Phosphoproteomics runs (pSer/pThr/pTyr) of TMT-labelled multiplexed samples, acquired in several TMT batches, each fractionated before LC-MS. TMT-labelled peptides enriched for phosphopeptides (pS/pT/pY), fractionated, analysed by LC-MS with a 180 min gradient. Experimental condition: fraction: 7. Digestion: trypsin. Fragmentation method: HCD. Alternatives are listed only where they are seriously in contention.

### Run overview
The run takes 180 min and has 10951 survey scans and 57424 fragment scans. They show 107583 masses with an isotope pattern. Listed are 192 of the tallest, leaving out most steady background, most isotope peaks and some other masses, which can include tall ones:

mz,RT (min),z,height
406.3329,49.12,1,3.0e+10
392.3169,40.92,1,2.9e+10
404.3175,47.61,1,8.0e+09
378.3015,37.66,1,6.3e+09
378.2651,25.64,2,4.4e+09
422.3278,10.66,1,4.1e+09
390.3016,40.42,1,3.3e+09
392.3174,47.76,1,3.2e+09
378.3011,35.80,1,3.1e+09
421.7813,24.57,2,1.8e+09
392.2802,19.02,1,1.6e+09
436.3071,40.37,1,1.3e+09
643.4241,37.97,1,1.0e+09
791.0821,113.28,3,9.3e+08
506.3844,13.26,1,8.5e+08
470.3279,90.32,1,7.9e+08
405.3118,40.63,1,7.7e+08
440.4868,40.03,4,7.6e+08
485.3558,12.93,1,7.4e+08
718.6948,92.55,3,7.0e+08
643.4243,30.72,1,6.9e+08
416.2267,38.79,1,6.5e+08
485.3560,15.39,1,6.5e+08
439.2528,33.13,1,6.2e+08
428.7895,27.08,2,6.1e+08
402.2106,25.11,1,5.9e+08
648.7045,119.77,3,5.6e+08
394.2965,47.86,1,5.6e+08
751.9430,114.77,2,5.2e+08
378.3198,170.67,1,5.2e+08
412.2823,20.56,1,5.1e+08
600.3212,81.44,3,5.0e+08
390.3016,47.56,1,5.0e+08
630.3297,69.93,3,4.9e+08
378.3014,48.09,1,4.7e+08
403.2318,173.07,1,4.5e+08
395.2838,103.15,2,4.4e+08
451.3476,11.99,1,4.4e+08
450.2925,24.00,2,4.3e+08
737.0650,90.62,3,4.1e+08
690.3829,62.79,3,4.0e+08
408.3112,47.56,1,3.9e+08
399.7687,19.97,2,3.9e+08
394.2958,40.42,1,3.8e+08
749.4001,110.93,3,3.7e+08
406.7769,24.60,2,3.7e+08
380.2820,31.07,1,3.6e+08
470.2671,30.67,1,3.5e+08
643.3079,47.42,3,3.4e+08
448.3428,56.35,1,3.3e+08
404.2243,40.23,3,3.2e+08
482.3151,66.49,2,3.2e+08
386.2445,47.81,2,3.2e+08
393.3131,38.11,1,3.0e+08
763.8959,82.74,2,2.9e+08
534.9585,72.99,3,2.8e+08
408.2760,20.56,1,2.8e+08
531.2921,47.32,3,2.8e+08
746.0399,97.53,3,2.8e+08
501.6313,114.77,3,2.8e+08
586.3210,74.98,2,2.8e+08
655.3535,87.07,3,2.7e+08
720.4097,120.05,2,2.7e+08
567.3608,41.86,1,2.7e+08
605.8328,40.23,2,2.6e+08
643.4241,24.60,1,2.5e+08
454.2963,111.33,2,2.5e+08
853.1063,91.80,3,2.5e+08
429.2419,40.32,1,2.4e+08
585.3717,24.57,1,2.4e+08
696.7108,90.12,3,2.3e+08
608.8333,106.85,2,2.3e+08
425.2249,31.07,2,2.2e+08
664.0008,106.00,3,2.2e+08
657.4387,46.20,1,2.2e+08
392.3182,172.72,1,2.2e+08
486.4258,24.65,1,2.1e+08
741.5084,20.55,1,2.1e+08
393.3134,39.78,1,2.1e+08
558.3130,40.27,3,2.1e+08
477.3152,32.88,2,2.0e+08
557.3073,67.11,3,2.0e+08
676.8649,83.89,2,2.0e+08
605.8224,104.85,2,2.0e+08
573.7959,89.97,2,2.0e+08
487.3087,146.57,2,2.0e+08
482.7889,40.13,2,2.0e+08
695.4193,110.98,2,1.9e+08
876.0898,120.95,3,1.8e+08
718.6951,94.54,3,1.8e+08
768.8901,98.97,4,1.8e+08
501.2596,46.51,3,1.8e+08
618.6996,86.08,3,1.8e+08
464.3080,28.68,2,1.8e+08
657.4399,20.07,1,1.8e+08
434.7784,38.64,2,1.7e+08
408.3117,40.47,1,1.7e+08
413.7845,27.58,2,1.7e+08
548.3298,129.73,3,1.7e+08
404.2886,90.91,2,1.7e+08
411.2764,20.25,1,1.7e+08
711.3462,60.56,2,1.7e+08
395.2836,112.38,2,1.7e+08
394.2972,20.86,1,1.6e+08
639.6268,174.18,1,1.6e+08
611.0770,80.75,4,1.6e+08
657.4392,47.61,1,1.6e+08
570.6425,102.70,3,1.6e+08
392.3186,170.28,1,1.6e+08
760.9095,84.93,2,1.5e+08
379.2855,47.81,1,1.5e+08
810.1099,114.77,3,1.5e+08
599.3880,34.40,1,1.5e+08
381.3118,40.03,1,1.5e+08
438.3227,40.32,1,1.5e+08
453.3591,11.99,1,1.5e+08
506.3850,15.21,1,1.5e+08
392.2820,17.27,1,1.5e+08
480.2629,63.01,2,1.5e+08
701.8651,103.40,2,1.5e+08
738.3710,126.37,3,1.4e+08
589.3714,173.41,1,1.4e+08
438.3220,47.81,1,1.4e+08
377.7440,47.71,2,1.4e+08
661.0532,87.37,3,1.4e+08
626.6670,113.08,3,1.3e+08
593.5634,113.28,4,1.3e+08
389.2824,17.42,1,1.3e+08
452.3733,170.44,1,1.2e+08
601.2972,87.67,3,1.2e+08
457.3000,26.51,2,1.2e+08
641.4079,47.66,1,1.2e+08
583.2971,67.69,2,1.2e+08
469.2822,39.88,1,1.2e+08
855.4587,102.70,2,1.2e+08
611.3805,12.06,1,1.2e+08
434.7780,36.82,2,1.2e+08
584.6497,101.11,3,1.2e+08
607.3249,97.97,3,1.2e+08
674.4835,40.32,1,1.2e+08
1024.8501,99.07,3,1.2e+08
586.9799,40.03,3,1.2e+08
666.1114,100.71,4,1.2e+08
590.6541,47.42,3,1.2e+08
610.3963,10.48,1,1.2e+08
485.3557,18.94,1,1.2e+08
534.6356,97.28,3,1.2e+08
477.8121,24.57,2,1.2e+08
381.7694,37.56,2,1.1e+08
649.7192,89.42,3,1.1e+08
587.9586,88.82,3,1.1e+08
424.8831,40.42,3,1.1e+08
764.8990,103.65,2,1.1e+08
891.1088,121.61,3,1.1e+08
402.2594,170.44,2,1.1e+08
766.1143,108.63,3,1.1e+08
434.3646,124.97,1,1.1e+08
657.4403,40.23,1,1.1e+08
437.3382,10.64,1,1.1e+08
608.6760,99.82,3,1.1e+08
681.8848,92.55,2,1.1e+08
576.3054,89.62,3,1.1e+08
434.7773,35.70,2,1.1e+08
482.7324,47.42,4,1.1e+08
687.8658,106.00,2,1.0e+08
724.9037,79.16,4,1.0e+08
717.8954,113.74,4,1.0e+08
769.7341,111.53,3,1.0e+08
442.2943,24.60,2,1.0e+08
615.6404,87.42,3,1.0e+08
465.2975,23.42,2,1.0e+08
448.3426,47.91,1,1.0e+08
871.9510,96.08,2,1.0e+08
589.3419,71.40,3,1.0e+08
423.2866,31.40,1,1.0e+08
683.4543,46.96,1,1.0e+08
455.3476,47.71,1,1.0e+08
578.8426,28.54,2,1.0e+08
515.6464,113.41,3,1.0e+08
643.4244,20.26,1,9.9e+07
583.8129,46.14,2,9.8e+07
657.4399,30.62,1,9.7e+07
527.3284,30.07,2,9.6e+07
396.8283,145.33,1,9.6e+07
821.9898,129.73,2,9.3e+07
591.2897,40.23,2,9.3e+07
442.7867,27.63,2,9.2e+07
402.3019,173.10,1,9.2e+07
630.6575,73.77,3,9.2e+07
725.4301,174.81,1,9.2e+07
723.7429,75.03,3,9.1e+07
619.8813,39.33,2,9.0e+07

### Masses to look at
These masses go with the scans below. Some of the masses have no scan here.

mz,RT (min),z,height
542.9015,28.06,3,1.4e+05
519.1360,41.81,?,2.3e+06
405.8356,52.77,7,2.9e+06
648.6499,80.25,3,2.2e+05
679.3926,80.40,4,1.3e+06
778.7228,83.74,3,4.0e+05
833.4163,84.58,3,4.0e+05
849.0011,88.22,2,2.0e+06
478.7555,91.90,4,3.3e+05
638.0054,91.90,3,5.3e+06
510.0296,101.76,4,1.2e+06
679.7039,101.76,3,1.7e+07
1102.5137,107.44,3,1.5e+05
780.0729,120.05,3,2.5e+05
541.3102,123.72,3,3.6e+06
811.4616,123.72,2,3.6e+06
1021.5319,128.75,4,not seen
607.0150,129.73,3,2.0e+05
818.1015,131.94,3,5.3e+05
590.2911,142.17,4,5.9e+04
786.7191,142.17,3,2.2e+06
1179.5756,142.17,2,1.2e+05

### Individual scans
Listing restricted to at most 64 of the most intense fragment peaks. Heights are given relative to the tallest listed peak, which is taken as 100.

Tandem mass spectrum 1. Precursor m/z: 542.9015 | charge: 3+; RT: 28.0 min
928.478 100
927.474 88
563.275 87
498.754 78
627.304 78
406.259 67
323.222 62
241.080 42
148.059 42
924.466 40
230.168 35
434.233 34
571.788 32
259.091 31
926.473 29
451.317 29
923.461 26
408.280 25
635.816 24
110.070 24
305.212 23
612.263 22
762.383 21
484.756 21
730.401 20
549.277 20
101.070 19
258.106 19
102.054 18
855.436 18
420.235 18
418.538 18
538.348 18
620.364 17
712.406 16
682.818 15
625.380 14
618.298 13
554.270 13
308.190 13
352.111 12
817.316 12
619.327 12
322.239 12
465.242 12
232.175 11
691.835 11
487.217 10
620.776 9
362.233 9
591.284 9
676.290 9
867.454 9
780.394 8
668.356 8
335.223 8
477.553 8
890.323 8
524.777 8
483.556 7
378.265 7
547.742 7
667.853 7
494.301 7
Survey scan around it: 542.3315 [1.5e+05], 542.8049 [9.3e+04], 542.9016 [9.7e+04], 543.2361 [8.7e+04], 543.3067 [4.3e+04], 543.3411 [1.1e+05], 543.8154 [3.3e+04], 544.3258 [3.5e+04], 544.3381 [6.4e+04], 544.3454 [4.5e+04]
Peak labels:
  148.059 y1 +E
  406.259 b1 +(tmtpro)-T
  547.742 b7^2+
  612.263 b8^2+ +E
  676.290 b9^2+ +Q
  258.106 y2-18
  259.091 y2-17
  730.401 b5-98
  867.454 b6-98
  434.233 b6-98^2+
  498.754 b7-98^2+
  563.275 b8-98^2+
  627.304 b9-98^2+
  378.265 a1
  101.070 Q immonium
  102.054 E immonium
  110.070 H immonium
  305.212 whole tag
Possible sequences:
- (tmtpro)-TPSAS(ph)HEEQQE (prob. 0.60)
- (tmtpro)-TPS(ph)ASHEEQQE (prob. 0.35)
The fragments leave the site open.

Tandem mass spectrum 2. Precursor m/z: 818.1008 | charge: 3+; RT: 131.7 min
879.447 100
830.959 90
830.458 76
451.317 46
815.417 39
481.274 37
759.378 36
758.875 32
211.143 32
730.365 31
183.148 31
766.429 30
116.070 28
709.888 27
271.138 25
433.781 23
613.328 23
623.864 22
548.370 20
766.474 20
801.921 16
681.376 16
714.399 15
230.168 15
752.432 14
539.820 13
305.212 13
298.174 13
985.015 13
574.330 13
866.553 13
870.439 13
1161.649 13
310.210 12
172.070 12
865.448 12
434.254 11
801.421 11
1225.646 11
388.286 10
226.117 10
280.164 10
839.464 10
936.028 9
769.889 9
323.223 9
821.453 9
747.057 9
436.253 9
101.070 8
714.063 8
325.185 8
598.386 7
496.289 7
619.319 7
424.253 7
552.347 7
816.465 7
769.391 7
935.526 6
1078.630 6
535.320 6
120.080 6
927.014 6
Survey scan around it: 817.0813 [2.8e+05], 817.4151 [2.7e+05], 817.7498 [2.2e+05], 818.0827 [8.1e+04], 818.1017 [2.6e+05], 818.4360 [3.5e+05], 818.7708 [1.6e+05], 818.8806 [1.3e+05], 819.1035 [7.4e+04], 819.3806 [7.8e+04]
Peak labels:
  116.070 y1 +P
  434.254 b1 +(tmtpro)-E
  866.553 b2 +K(tmtpro)
  433.781 b2^2+
  1078.630 b4 +PD
  539.820 b4^2+
  730.365 b7^2+ +S(ph)VD
  758.875 b8^2+ +G
  815.417 b9^2+ +L
  879.447 b10^2+ +Q
  574.330 b5-98^2+
  623.864 b6-98^2+
  681.376 b7-98^2+
  709.888 b8-98^2+
  766.429 b9-98^2+
  830.458 b10-98^2+
  870.439 b10-18^2+
  935.526 b12-98^2+
  172.070 int NG
  183.148 int PL-28
  211.143 int PL
  226.117 int QP
  271.138 int VNG
  310.210 int PLV
  424.253 int PLVN
  481.274 int PLVNG
  101.070 Q immonium
  305.212 whole tag
  759.378 b8^2+ iso1
  830.959 b10-98^2+ iso1
  936.028 b12-98^2+ iso1
Possible sequences:
- (tmtpro)-EK(tmtpro)PDS(ph)VDGLQPLVNGVP (prob. 0.99)

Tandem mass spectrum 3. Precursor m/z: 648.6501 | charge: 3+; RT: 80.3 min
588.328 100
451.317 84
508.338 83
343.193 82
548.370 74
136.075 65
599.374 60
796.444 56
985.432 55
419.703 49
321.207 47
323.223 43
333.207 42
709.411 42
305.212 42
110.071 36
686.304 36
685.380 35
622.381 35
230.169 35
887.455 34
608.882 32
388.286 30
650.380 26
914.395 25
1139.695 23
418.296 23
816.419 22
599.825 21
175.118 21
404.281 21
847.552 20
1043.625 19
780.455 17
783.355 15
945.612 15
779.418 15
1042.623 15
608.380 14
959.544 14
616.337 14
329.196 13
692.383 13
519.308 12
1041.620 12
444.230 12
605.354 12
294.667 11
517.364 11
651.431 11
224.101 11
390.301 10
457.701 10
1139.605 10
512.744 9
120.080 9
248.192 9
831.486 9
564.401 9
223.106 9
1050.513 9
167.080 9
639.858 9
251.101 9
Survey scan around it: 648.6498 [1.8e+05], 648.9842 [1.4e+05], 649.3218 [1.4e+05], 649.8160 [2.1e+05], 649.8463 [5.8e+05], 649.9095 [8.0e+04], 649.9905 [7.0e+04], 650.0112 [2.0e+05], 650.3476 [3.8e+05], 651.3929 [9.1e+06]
Peak labels:
  451.317 y1 +K(tmtpro)
  508.338 y2 +G
  622.381 y3 +N
  709.411 y4 +S
  796.444 y5 +S
  404.281 b1 +(tmtpro)-V
  519.308 b2 +D
  686.304 b3 +S(ph)
  783.355 b4 +P
  914.395 b5 +M
  985.432 b6 +A
  605.354 y3-17
  692.383 y4-17
  779.418 y5-17
  588.328 b3-98
  685.380 b4-98
  816.419 b5-98
  887.455 b6-98
  1050.513 b7-98
  223.106 int YS-28
  251.101 int YS
  136.075 Y immonium
  305.212 whole tag
Possible sequences:
- (tmtpro)-VDS(ph)PMAYSSNGK(tmtpro) (prob. 0.99)

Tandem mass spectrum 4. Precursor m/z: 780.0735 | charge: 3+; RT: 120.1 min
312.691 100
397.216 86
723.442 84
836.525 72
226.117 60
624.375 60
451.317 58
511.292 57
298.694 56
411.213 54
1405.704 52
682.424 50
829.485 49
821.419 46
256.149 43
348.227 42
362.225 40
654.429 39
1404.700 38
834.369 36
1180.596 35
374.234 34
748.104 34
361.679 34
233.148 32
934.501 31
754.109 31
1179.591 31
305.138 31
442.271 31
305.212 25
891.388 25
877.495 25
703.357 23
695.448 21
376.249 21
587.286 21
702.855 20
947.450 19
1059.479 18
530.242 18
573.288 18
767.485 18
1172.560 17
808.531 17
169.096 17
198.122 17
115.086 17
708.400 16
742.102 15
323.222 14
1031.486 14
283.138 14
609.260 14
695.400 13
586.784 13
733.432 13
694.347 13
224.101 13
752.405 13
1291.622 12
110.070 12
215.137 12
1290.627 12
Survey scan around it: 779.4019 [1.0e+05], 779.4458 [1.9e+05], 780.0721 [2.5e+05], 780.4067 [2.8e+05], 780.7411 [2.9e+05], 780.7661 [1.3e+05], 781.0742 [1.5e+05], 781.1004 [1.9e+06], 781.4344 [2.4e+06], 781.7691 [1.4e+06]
Peak labels:
  233.148 y2 +TL
  708.400 y7
  1179.591 y12
  1404.700 y14 +PQ
  702.855 y14^2+
  442.271 b1 +(tmtpro)-H
  305.138 b2^2+ +S(ph)
  361.679 b3^2+ +L
  821.419 b4 +V
  411.213 b4^2+
  934.501 b5 +L
  215.137 y2-18
  1290.627 y13-17
  511.292 b2-98
  256.149 b2-98^2+
  624.375 b3-98
  312.691 b3-98^2+
  723.442 b4-98
  362.225 b4-98^2+
  836.525 b5-98
  169.096 int PA
  198.122 int PQ-28
  226.117 int PQ
  283.138 int PQG
  110.070 H immonium
  305.212 whole tag
  703.357 y14^2+ iso1
  1180.596 y12 iso1
  1291.622 y13-17 iso1
  1405.704 y14 iso1
Possible sequences:
- (tmtpro)-HS(ph)LVLPQGGVEEHGPAITL (prob. 0.90)

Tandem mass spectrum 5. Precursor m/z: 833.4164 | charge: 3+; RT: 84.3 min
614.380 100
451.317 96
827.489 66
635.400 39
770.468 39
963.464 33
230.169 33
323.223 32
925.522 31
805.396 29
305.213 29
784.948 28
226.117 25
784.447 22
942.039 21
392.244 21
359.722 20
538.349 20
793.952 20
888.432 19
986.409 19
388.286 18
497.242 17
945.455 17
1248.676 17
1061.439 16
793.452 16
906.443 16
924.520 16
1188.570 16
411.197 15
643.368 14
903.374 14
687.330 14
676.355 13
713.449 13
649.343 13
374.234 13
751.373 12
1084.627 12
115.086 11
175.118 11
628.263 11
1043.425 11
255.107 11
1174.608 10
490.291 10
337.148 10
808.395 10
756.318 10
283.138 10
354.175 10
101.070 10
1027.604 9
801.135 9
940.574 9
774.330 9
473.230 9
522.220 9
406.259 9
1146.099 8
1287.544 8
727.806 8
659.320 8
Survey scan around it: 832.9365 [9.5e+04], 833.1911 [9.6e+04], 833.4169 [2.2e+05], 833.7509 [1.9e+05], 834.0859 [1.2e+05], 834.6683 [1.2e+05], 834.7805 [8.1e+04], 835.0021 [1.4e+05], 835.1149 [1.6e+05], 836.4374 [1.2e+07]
Peak labels:
  451.317 y1 +K(tmtpro)
  614.380 y2 +Y
  713.449 y3 +V
  770.468 y4 +G
  827.489 y5 +G
  940.574 y6 +L
  1027.604 y7 +S
  1084.627 y8 +G
  392.244 b1 +(tmtpro)-S
  774.330 b4 +S(ph)SQ
  903.374 b5 +E
  1061.439 b7 +TG
  628.263 b3-18
  676.355 b4-98
  756.318 b4-18
  805.396 b5-98
  906.443 b6-98
  986.409 b6-18
  963.464 b7-98
  1043.425 b7-18
  1188.570 b9-98
  226.117 int PQ
  283.138 int GPQ
  354.175 int PQQ
  411.197 int GPQQ
  101.070 Q immonium
  305.213 whole tag
Possible sequences:
- (tmtpro)-SS(ph)SQETGPQQGSLGGVYK(tmtpro) (prob. 0.65)
- (tmtpro)-SSS(ph)QETGPQQGSLGGVYK(tmtpro) (prob. 0.15)
- (tmtpro)-S(ph)SSQETGPQQGSLGGVYK(tmtpro) (prob. 0.15)
The fragments leave the site open.

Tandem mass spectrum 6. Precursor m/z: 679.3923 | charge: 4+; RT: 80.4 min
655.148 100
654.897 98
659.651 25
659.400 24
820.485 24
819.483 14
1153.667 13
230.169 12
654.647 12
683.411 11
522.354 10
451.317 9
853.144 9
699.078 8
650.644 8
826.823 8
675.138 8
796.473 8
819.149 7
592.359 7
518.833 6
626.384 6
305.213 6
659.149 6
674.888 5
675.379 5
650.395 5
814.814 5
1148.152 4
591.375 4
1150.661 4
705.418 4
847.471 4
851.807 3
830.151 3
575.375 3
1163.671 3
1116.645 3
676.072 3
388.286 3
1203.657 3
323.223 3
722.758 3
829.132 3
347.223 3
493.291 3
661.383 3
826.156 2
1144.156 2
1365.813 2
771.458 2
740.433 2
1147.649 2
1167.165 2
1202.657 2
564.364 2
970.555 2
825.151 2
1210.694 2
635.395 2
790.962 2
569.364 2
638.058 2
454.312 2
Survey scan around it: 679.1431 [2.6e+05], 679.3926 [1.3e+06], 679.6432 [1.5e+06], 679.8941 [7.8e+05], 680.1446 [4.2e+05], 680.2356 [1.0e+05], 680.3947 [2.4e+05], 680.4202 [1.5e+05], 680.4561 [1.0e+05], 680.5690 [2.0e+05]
Peak labels:
  451.317 y1 +K(tmtpro)
  522.354 y2 +A
  454.312 b3^2+ +(tmtpro)-GK(tmtpro)L
  518.833 b4^2+ +E
  575.375 b5^2+ +I
  1365.813 b7 +TD
  683.411 b7^2+
  740.433 b8^2+ +N
  638.058 b9^3+ +K(tmtpro)
  676.072 b10^3+ +N
  591.375 y3-98
  705.418 y4-98
  569.364 y5-98^2+
  626.384 y6-98^2+
  790.962 y9-98^2+
  654.897 p-98^4+
  674.888 p-18^4+
  675.138 p-17^4+
  305.213 whole tag
  655.148 p-98^4+ iso1
Possible sequences:
- (tmtpro)-GK(tmtpro)LEITDNK(tmtpro)NS(ph)AK(tmtpro) (prob. 0.98)

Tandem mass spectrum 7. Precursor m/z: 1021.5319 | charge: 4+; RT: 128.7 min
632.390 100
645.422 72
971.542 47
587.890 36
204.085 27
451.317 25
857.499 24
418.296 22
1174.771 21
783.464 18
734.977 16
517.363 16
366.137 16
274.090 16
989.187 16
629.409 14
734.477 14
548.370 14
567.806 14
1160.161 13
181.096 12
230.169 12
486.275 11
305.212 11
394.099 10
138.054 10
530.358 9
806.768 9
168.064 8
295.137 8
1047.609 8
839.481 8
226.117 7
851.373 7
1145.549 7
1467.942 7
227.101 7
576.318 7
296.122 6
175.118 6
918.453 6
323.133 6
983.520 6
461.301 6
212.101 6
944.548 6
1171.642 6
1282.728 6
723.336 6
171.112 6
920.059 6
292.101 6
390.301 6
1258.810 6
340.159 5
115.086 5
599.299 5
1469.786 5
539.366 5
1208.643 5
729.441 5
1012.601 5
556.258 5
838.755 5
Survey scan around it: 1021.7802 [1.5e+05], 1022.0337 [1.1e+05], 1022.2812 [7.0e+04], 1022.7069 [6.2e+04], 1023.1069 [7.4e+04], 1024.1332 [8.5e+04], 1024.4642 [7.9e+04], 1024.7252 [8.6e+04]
Peak labels:
  451.317 y1 +K(tmtpro)
  548.370 y2 +P
  645.422 y3 +P
  539.366 y4^2+ +K(tmtpro)
  1174.771 y5 +P
  587.890 y5^2+
  783.464 y8^2+ +PLT(ph)
  838.755 y16^3+
  418.296 b1 +(tmtpro)-L
  517.363 b2 +V
  632.390 b3 +D
  729.441 b4 +P
  857.499 b5 +Q
  971.542 b6 +N
  1282.728 b9 +PTL
  530.358 y2-18
  629.409 y6-98^2+
  1467.942 y8-98
  734.477 y8-98^2+
  920.059 y11-98^2+
  1208.643 y16-98^2+
  839.481 b5-18
  390.301 a1
  171.112 int LG
  212.101 int NP
  226.117 int PQ
  227.101 int PE
  340.159 int PQN
  394.099 int PES(ph)
  556.258 int PSLEE
  599.299 int PTLGET
  305.212 whole tag
  734.977 y8-98^2+ iso1
Possible sequences:
- (tmtpro)-LVDPQNPTLGETPES(ph)PSLEEPLT(ph)PK(tmtpro)PPK(tmtpro) (prob. 0.55)
- (tmtpro)-LVDPQNPTLGETPESPS(ph)LEEPLT(ph)PK(tmtpro)PPK(tmtpro) (prob. 0.25)
- (tmtpro)-LVDPQNPTLGET(ph)PESPSLEEPLT(ph)PK(tmtpro)PPK(tmtpro) (prob. 0.10)
The fragments leave the site open.

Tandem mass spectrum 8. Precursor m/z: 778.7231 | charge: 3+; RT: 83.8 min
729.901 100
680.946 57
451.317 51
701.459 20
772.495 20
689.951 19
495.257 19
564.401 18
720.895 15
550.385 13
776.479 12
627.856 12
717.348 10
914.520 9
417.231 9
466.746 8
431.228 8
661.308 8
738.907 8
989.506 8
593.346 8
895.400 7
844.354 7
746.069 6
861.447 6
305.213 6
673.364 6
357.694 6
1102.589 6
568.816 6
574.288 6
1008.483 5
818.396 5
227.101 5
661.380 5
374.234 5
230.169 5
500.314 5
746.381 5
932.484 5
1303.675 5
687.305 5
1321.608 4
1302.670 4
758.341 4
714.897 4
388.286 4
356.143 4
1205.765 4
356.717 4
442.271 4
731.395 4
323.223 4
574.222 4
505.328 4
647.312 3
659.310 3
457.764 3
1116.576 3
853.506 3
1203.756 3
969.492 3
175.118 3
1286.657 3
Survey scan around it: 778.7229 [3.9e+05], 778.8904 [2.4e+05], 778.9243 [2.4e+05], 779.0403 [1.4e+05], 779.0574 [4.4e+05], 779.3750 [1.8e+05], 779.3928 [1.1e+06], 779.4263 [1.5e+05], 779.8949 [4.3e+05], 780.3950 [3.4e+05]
Peak labels:
  451.317 y1 +K(tmtpro)
  550.385 y2 +V
  776.479 y4 +PE
  442.271 b1 +(tmtpro)-H
  357.694 b5^2+
  861.447 b6 +F
  431.228 b6^2+
  932.484 b7 +A
  466.746 b7^2+
  989.506 b8 +G
  495.257 b8^2+
  1102.589 b9 +I
  746.069 p-98^3+
  305.213 whole tag
Possible sequences:
- (tmtpro)-HGGTGFAGIDSSS(ph)PEVK(tmtpro) (prob. 0.70)
- (tmtpro)-HGGTGFAGIDS(ph)SSPEVK(tmtpro) (prob. 0.20)
- (tmtpro)-HGGTGFAGIDSS(ph)SPEVK(tmtpro) (prob. 0.10)
The fragments leave the site open.

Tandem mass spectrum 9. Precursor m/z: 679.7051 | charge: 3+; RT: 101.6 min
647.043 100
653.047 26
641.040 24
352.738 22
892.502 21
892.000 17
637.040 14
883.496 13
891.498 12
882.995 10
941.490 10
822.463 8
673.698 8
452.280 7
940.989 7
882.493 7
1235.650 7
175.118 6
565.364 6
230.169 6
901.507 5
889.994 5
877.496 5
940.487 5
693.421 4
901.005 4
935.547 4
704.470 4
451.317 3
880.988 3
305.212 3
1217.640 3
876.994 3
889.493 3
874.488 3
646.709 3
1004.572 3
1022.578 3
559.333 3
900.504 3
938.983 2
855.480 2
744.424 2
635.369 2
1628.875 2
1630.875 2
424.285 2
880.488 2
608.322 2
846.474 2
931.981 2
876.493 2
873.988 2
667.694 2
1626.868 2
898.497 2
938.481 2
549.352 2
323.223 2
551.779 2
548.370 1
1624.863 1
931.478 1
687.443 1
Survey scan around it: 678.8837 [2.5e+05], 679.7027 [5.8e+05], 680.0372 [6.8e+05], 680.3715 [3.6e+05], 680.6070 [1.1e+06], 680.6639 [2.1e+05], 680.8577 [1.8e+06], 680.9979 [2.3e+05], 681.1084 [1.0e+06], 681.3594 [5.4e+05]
Peak labels:
  175.118 y1 +R
  704.470 y3 +PK(tmtpro)
  352.738 y3^2+
  551.779 y7^2+
  608.322 y8^2+ +L
  452.280 b1 +(tmtpro)-F
  565.364 b2 +I
  693.421 b3 +Q
  822.463 b4 +E
  935.547 b5 +L
  1022.578 b6 +S
  687.443 y3-17
  940.487 y5-18
  559.333 y8-98^2+
  744.424 y11-98^2+
  1004.572 b6-18
  1235.650 b9-98
  424.285 a1
  647.043 p-98^3+
  673.698 p-18^3+
  305.212 whole tag
Possible sequences:
- (tmtpro)-FIQELSGSS(ph)PK(tmtpro)R (prob. 0.75)
- (tmtpro)-FIQELSGS(ph)SPK(tmtpro)R (prob. 0.20)
The fragments leave the site open.

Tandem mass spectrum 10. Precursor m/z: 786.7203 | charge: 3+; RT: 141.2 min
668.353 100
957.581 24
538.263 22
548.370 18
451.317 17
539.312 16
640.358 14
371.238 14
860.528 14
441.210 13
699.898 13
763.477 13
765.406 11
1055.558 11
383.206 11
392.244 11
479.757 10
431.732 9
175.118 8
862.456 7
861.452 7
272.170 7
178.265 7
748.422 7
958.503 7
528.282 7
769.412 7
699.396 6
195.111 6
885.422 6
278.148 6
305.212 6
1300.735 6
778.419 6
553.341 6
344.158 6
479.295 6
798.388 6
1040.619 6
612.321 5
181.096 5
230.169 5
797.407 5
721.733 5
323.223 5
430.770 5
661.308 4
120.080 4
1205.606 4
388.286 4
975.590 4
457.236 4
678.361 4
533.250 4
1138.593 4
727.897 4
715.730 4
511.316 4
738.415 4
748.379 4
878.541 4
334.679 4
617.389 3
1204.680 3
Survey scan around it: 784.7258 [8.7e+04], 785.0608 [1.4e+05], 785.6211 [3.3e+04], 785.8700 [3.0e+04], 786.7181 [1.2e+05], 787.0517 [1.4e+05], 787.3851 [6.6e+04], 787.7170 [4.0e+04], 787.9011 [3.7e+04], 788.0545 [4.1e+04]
Peak labels:
  175.118 y1 +R
  371.238 y3 +PV
  861.452 y7
  958.503 y8 +P
  479.757 y8^2+
  1055.558 y9 +P
  528.282 y9^2+
  392.244 b1 +(tmtpro)-S
  539.312 b2 +F
  668.353 b3 +E
  765.406 b4 +P
  862.456 b5 +P
  553.341 y5-98
  763.477 y7-98
  860.528 y8-98
  430.770 y8-98^2+
  957.581 y9-98
  479.295 y9-98^2+
  1138.593 y10-98
  748.379 y13-98^2+
  1205.606 b8-98
  511.316 a2
  640.358 a3
  195.111 int PP
  120.080 F immonium
  305.212 whole tag
Possible sequences:
- (tmtpro)-SFEPPPYT(ph)PPPILS(ph)PVR (prob. 0.99)

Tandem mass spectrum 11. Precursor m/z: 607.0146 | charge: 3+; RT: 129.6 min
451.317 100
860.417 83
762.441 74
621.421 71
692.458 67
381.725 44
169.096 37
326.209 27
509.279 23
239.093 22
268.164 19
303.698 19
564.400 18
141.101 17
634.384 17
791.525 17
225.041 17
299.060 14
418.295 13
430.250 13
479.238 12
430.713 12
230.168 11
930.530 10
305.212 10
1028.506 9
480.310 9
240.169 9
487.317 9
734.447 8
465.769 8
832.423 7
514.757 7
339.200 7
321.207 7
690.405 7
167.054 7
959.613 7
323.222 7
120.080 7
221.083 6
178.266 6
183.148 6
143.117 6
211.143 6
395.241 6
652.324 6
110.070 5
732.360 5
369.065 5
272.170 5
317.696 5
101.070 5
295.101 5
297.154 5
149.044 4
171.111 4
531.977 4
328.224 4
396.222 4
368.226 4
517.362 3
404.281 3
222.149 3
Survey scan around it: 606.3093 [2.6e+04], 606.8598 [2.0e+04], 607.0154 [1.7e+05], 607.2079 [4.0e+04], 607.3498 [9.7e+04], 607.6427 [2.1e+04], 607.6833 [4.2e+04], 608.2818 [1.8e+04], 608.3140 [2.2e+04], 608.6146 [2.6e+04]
Peak labels:
  451.317 y1 +K(tmtpro)
  564.400 y2 +I
  621.421 y3 +G
  692.458 y4 +A
  791.525 y5 +V
  959.613 y7 +PA
  480.310 y7^2+
  418.295 b1 +(tmtpro)-I
  732.360 b3 +S(ph)F
  860.417 b4 +Q
  1028.506 b6 +PA
  487.317 b2-98
  634.384 b3-98
  762.441 b4-98
  930.530 b6-98
  832.423 a4
  141.101 int PA-28
  143.117 int AV-28
  169.096 int PA
  171.111 int AV
  268.164 int PAV
  297.154 int QPA
  339.200 int PAVA
  396.222 int QPAV
  101.070 Q immonium
  120.080 F immonium
  305.212 whole tag
Possible sequences:
- (tmtpro)-IS(ph)FQPAVAGIK(tmtpro) (prob. 0.98)

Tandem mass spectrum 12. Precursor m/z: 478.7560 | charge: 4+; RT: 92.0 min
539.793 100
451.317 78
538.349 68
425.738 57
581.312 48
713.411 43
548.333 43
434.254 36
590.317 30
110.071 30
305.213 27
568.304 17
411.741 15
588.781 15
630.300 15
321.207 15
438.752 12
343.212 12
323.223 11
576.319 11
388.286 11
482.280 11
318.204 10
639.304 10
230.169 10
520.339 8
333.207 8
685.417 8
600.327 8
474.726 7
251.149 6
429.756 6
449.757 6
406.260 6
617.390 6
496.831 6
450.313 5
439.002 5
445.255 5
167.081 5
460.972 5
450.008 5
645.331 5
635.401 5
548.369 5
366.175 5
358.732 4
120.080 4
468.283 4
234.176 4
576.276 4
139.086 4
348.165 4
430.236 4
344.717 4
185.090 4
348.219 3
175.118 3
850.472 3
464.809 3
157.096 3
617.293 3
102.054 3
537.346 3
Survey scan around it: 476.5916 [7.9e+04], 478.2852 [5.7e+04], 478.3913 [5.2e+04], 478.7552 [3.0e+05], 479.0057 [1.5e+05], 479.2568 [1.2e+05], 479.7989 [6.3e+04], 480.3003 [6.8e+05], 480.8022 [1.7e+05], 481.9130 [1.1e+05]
Peak labels:
  451.317 y1 +K(tmtpro)
  538.349 y2 +S
  635.401 y3 +P
  318.204 y3^2+
  434.254 b1 +(tmtpro)-E
  474.726 b5^2+
  588.781 b7^2+ +LD
  639.304 b8^2+ +T
  520.339 y2-18
  617.390 y3-18
  600.327 b3-98
  713.411 b4-98
  850.472 b5-98
  425.738 b5-98^2+
  482.280 b6-98^2+
  539.793 b7-98^2+
  590.317 b8-98^2+
  630.300 b8-18^2+
  406.260 a1
  157.096 int PS-28
  167.081 int PS-18
  185.090 int PS
  251.149 int LH
  366.175 int HLD
  102.054 E immonium
  110.071 H immonium
  305.213 whole tag
Possible sequences:
- (tmtpro)-EPS(ph)LHLDTPSK(tmtpro) (prob. 0.98)

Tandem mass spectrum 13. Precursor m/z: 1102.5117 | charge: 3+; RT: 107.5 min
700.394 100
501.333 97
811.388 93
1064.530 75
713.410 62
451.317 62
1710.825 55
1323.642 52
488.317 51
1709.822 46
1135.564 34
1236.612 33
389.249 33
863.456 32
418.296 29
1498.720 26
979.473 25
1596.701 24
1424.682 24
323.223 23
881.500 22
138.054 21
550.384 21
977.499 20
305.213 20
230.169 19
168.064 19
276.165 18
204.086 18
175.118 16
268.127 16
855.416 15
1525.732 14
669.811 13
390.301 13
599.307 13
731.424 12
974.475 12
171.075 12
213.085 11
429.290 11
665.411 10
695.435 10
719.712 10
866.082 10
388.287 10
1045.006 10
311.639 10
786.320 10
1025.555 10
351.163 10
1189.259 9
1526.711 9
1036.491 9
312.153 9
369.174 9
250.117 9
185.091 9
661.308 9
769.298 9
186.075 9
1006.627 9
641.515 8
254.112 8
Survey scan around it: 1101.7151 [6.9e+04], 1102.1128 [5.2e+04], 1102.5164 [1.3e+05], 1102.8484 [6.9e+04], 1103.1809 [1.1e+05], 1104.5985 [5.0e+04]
Peak labels:
  175.118 y1 +R
  276.165 y2 +T
  389.249 y3 +L
  488.317 y4 +V
  700.394 y6 +PD
  863.456 y7 +Y
  977.499 y8 +N
  1064.530 y9 +S
  1135.564 y10 +A
  1236.612 y11 +T
  1323.642 y12 +S
  1424.682 y13 +T
  1525.732 y14 +T
  1709.822 y16 +PS
  855.416 y16^2+
  418.296 b1 +(tmtpro)-I
  599.307 b2 +T(ph)
  811.388 b4 +PD
  979.473 b6 +PA
  1036.491 b7 +G
  1596.701 b12
  501.333 b2-98
  713.410 b4-98
  881.500 b6-98
  1025.555 b8-98
  1498.720 b12-98
  390.301 a1
  185.091 int PS
  213.085 int PD
  312.153 int PDV
  305.213 whole tag
  1710.825 y16 iso1
Possible sequences:
- (tmtpro)-IT(ph)PDPAGSNTEEPSTTSTASNYPDVLTR (prob. 0.99)

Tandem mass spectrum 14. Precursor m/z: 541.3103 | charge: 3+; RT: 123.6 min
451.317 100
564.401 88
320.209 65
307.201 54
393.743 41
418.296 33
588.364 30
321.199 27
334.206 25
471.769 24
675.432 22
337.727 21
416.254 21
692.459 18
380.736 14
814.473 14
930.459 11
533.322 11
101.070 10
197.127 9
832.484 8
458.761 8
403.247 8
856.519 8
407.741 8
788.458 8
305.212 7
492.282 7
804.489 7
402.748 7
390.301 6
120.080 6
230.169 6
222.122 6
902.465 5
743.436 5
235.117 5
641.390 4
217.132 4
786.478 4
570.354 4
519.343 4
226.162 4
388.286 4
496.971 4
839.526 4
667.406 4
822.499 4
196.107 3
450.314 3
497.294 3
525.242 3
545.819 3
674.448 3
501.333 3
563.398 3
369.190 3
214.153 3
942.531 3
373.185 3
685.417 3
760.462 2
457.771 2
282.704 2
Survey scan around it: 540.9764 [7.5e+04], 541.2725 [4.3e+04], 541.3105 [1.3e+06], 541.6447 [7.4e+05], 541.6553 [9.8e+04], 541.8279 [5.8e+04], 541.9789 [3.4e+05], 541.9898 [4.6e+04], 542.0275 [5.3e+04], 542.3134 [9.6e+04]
Peak labels:
  451.317 y1 +K(tmtpro)
  226.162 y1^2+
  564.401 y2 +L
  282.704 y2^2+
  692.459 y3 +Q
  839.526 y4 +F
  418.296 b1 +(tmtpro)-I
  519.343 b2 +T
  930.459 b5 +S(ph)PF
  674.448 y3-18
  675.432 y3-17
  822.499 y4-17
  501.333 b2-18
  588.364 b3-98
  685.417 b4-98
  832.484 b5-98
  390.301 a1
  902.465 a5
  373.185 int PFQ
  101.070 Q immonium
  120.080 F immonium
  305.212 whole tag
Possible sequences:
- (tmtpro)-ITS(ph)PFQLK(tmtpro) (prob. 0.98)

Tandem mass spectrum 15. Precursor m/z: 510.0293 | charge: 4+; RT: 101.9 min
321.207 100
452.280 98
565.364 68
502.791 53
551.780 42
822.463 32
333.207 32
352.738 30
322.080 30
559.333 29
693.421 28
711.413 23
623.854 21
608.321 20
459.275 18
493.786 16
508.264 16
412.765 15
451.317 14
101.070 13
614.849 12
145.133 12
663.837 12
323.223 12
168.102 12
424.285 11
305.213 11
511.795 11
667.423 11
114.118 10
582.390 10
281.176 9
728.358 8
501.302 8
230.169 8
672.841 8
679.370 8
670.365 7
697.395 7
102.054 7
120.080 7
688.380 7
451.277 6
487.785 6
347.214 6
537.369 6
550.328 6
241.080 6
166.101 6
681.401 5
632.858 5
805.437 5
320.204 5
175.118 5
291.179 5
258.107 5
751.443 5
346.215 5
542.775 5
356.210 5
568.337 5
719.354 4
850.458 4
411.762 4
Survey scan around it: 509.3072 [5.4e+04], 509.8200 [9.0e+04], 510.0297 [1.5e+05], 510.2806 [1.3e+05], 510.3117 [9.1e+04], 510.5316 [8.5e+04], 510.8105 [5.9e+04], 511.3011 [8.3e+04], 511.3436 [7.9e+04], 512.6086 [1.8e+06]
Peak labels:
  175.118 y1 +R
  352.738 y3^2+ +PK(tmtpro)
  508.264 y6^2+ +GSS(ph)
  551.780 y7^2+ +S
  608.321 y8^2+ +L
  672.841 y9^2+ +E
  452.280 b1 +(tmtpro)-F
  565.364 b2 +I
  693.421 b3 +Q
  822.463 b4 +E
  459.275 y6-98^2+
  502.791 y7-98^2+
  542.775 y7-18^2+
  559.333 y8-98^2+
  623.854 y9-98^2+
  663.837 y9-18^2+
  728.358 y10-17^2+
  805.437 b4-17
  424.285 a1
  537.369 a2
  258.107 int QE
  101.070 Q immonium
  102.054 E immonium
  120.080 F immonium
  305.213 whole tag
Possible sequences:
- (tmtpro)-FIQELSGSS(ph)PK(tmtpro)R (prob. 0.75)
- (tmtpro)-FIQELSGS(ph)SPK(tmtpro)R (prob. 0.25)
The fragments leave the site open.

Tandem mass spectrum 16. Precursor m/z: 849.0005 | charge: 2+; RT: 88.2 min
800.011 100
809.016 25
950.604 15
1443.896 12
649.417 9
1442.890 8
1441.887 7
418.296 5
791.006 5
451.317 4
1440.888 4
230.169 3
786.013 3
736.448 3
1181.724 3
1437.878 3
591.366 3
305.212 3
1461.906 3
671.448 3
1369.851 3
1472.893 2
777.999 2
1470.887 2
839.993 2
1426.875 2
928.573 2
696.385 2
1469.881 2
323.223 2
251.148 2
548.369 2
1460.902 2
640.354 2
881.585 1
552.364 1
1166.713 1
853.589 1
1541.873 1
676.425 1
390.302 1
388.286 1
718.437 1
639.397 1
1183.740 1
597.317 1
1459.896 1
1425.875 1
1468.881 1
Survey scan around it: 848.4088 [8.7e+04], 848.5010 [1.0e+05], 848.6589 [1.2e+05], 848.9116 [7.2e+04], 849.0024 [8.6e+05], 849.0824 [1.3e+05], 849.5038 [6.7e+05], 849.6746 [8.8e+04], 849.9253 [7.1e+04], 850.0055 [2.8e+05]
Peak labels:
  451.317 y1 +K(tmtpro)
  552.364 y2 +T
  649.417 y3 +P
  640.354 y8^2+
  418.296 b1 +(tmtpro)-L
  671.448 b3 +PR
  881.585 b5 +PL
  718.437 y4-98
  928.573 y6-98
  1181.724 y8-98
  591.366 y8-98^2+
  950.604 b6-98
  390.302 a1
  853.589 a5
  800.011 p-98^2+
  839.993 p-18^2+
  305.212 whole tag
Possible sequences:
- (tmtpro)-LPRPLS(ph)PTK(tmtpro) (prob. 0.65)
- (tmtpro)-IPRPLS(ph)PTK(tmtpro) (prob. 0.35)
The I/L forms fit the peaks equally well.

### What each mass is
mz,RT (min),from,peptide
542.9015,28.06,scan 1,(tmtpro)-TPSAS(ph)HEEQQE (site uncertain)
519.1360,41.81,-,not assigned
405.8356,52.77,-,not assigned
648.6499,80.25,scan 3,(tmtpro)-VDS(ph)PMAYSSNGK(tmtpro)
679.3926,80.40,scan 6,(tmtpro)-GK(tmtpro)LEITDNK(tmtpro)NS(ph)AK(tmtpro)
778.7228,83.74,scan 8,(tmtpro)-HGGTGFAGIDSSS(ph)PEVK(tmtpro) (site uncertain)
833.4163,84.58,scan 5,(tmtpro)-SS(ph)SQETGPQQGSLGGVYK(tmtpro) (site uncertain)
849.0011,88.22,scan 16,(tmtpro)-LPRPLS(ph)PTK(tmtpro) (I or L uncertain)
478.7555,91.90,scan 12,(tmtpro)-EPS(ph)LHLDTPSK(tmtpro)
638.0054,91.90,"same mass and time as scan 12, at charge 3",(tmtpro)-EPS(ph)LHLDTPSK(tmtpro)
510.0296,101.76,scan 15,(tmtpro)-FIQELSGSS(ph)PK(tmtpro)R (site uncertain)
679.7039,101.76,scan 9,(tmtpro)-FIQELSGSS(ph)PK(tmtpro)R (site uncertain)
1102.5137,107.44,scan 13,(tmtpro)-IT(ph)PDPAGSNTEEPSTTSTASNYPDVLTR
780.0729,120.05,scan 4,(tmtpro)-HS(ph)LVLPQGGVEEHGPAITL
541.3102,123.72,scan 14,(tmtpro)-ITS(ph)PFQLK(tmtpro)
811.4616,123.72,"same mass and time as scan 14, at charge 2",(tmtpro)-ITS(ph)PFQLK(tmtpro)
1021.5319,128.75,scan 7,(tmtpro)-LVDPQNPTLGETPES(ph)PSLEEPLT(ph)PK(tmtpro)PPK(tmtpro) (site uncertain)
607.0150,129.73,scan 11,(tmtpro)-IS(ph)FQPAVAGIK(tmtpro)
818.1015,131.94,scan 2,(tmtpro)-EK(tmtpro)PDS(ph)VDGLQPLVNGVP
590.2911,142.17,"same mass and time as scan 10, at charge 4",(tmtpro)-SFEPPPYT(ph)PPPILS(ph)PVR
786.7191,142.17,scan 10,(tmtpro)-SFEPPPYT(ph)PPPILS(ph)PVR
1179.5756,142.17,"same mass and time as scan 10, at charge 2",(tmtpro)-SFEPPPYT(ph)PPPILS(ph)PVR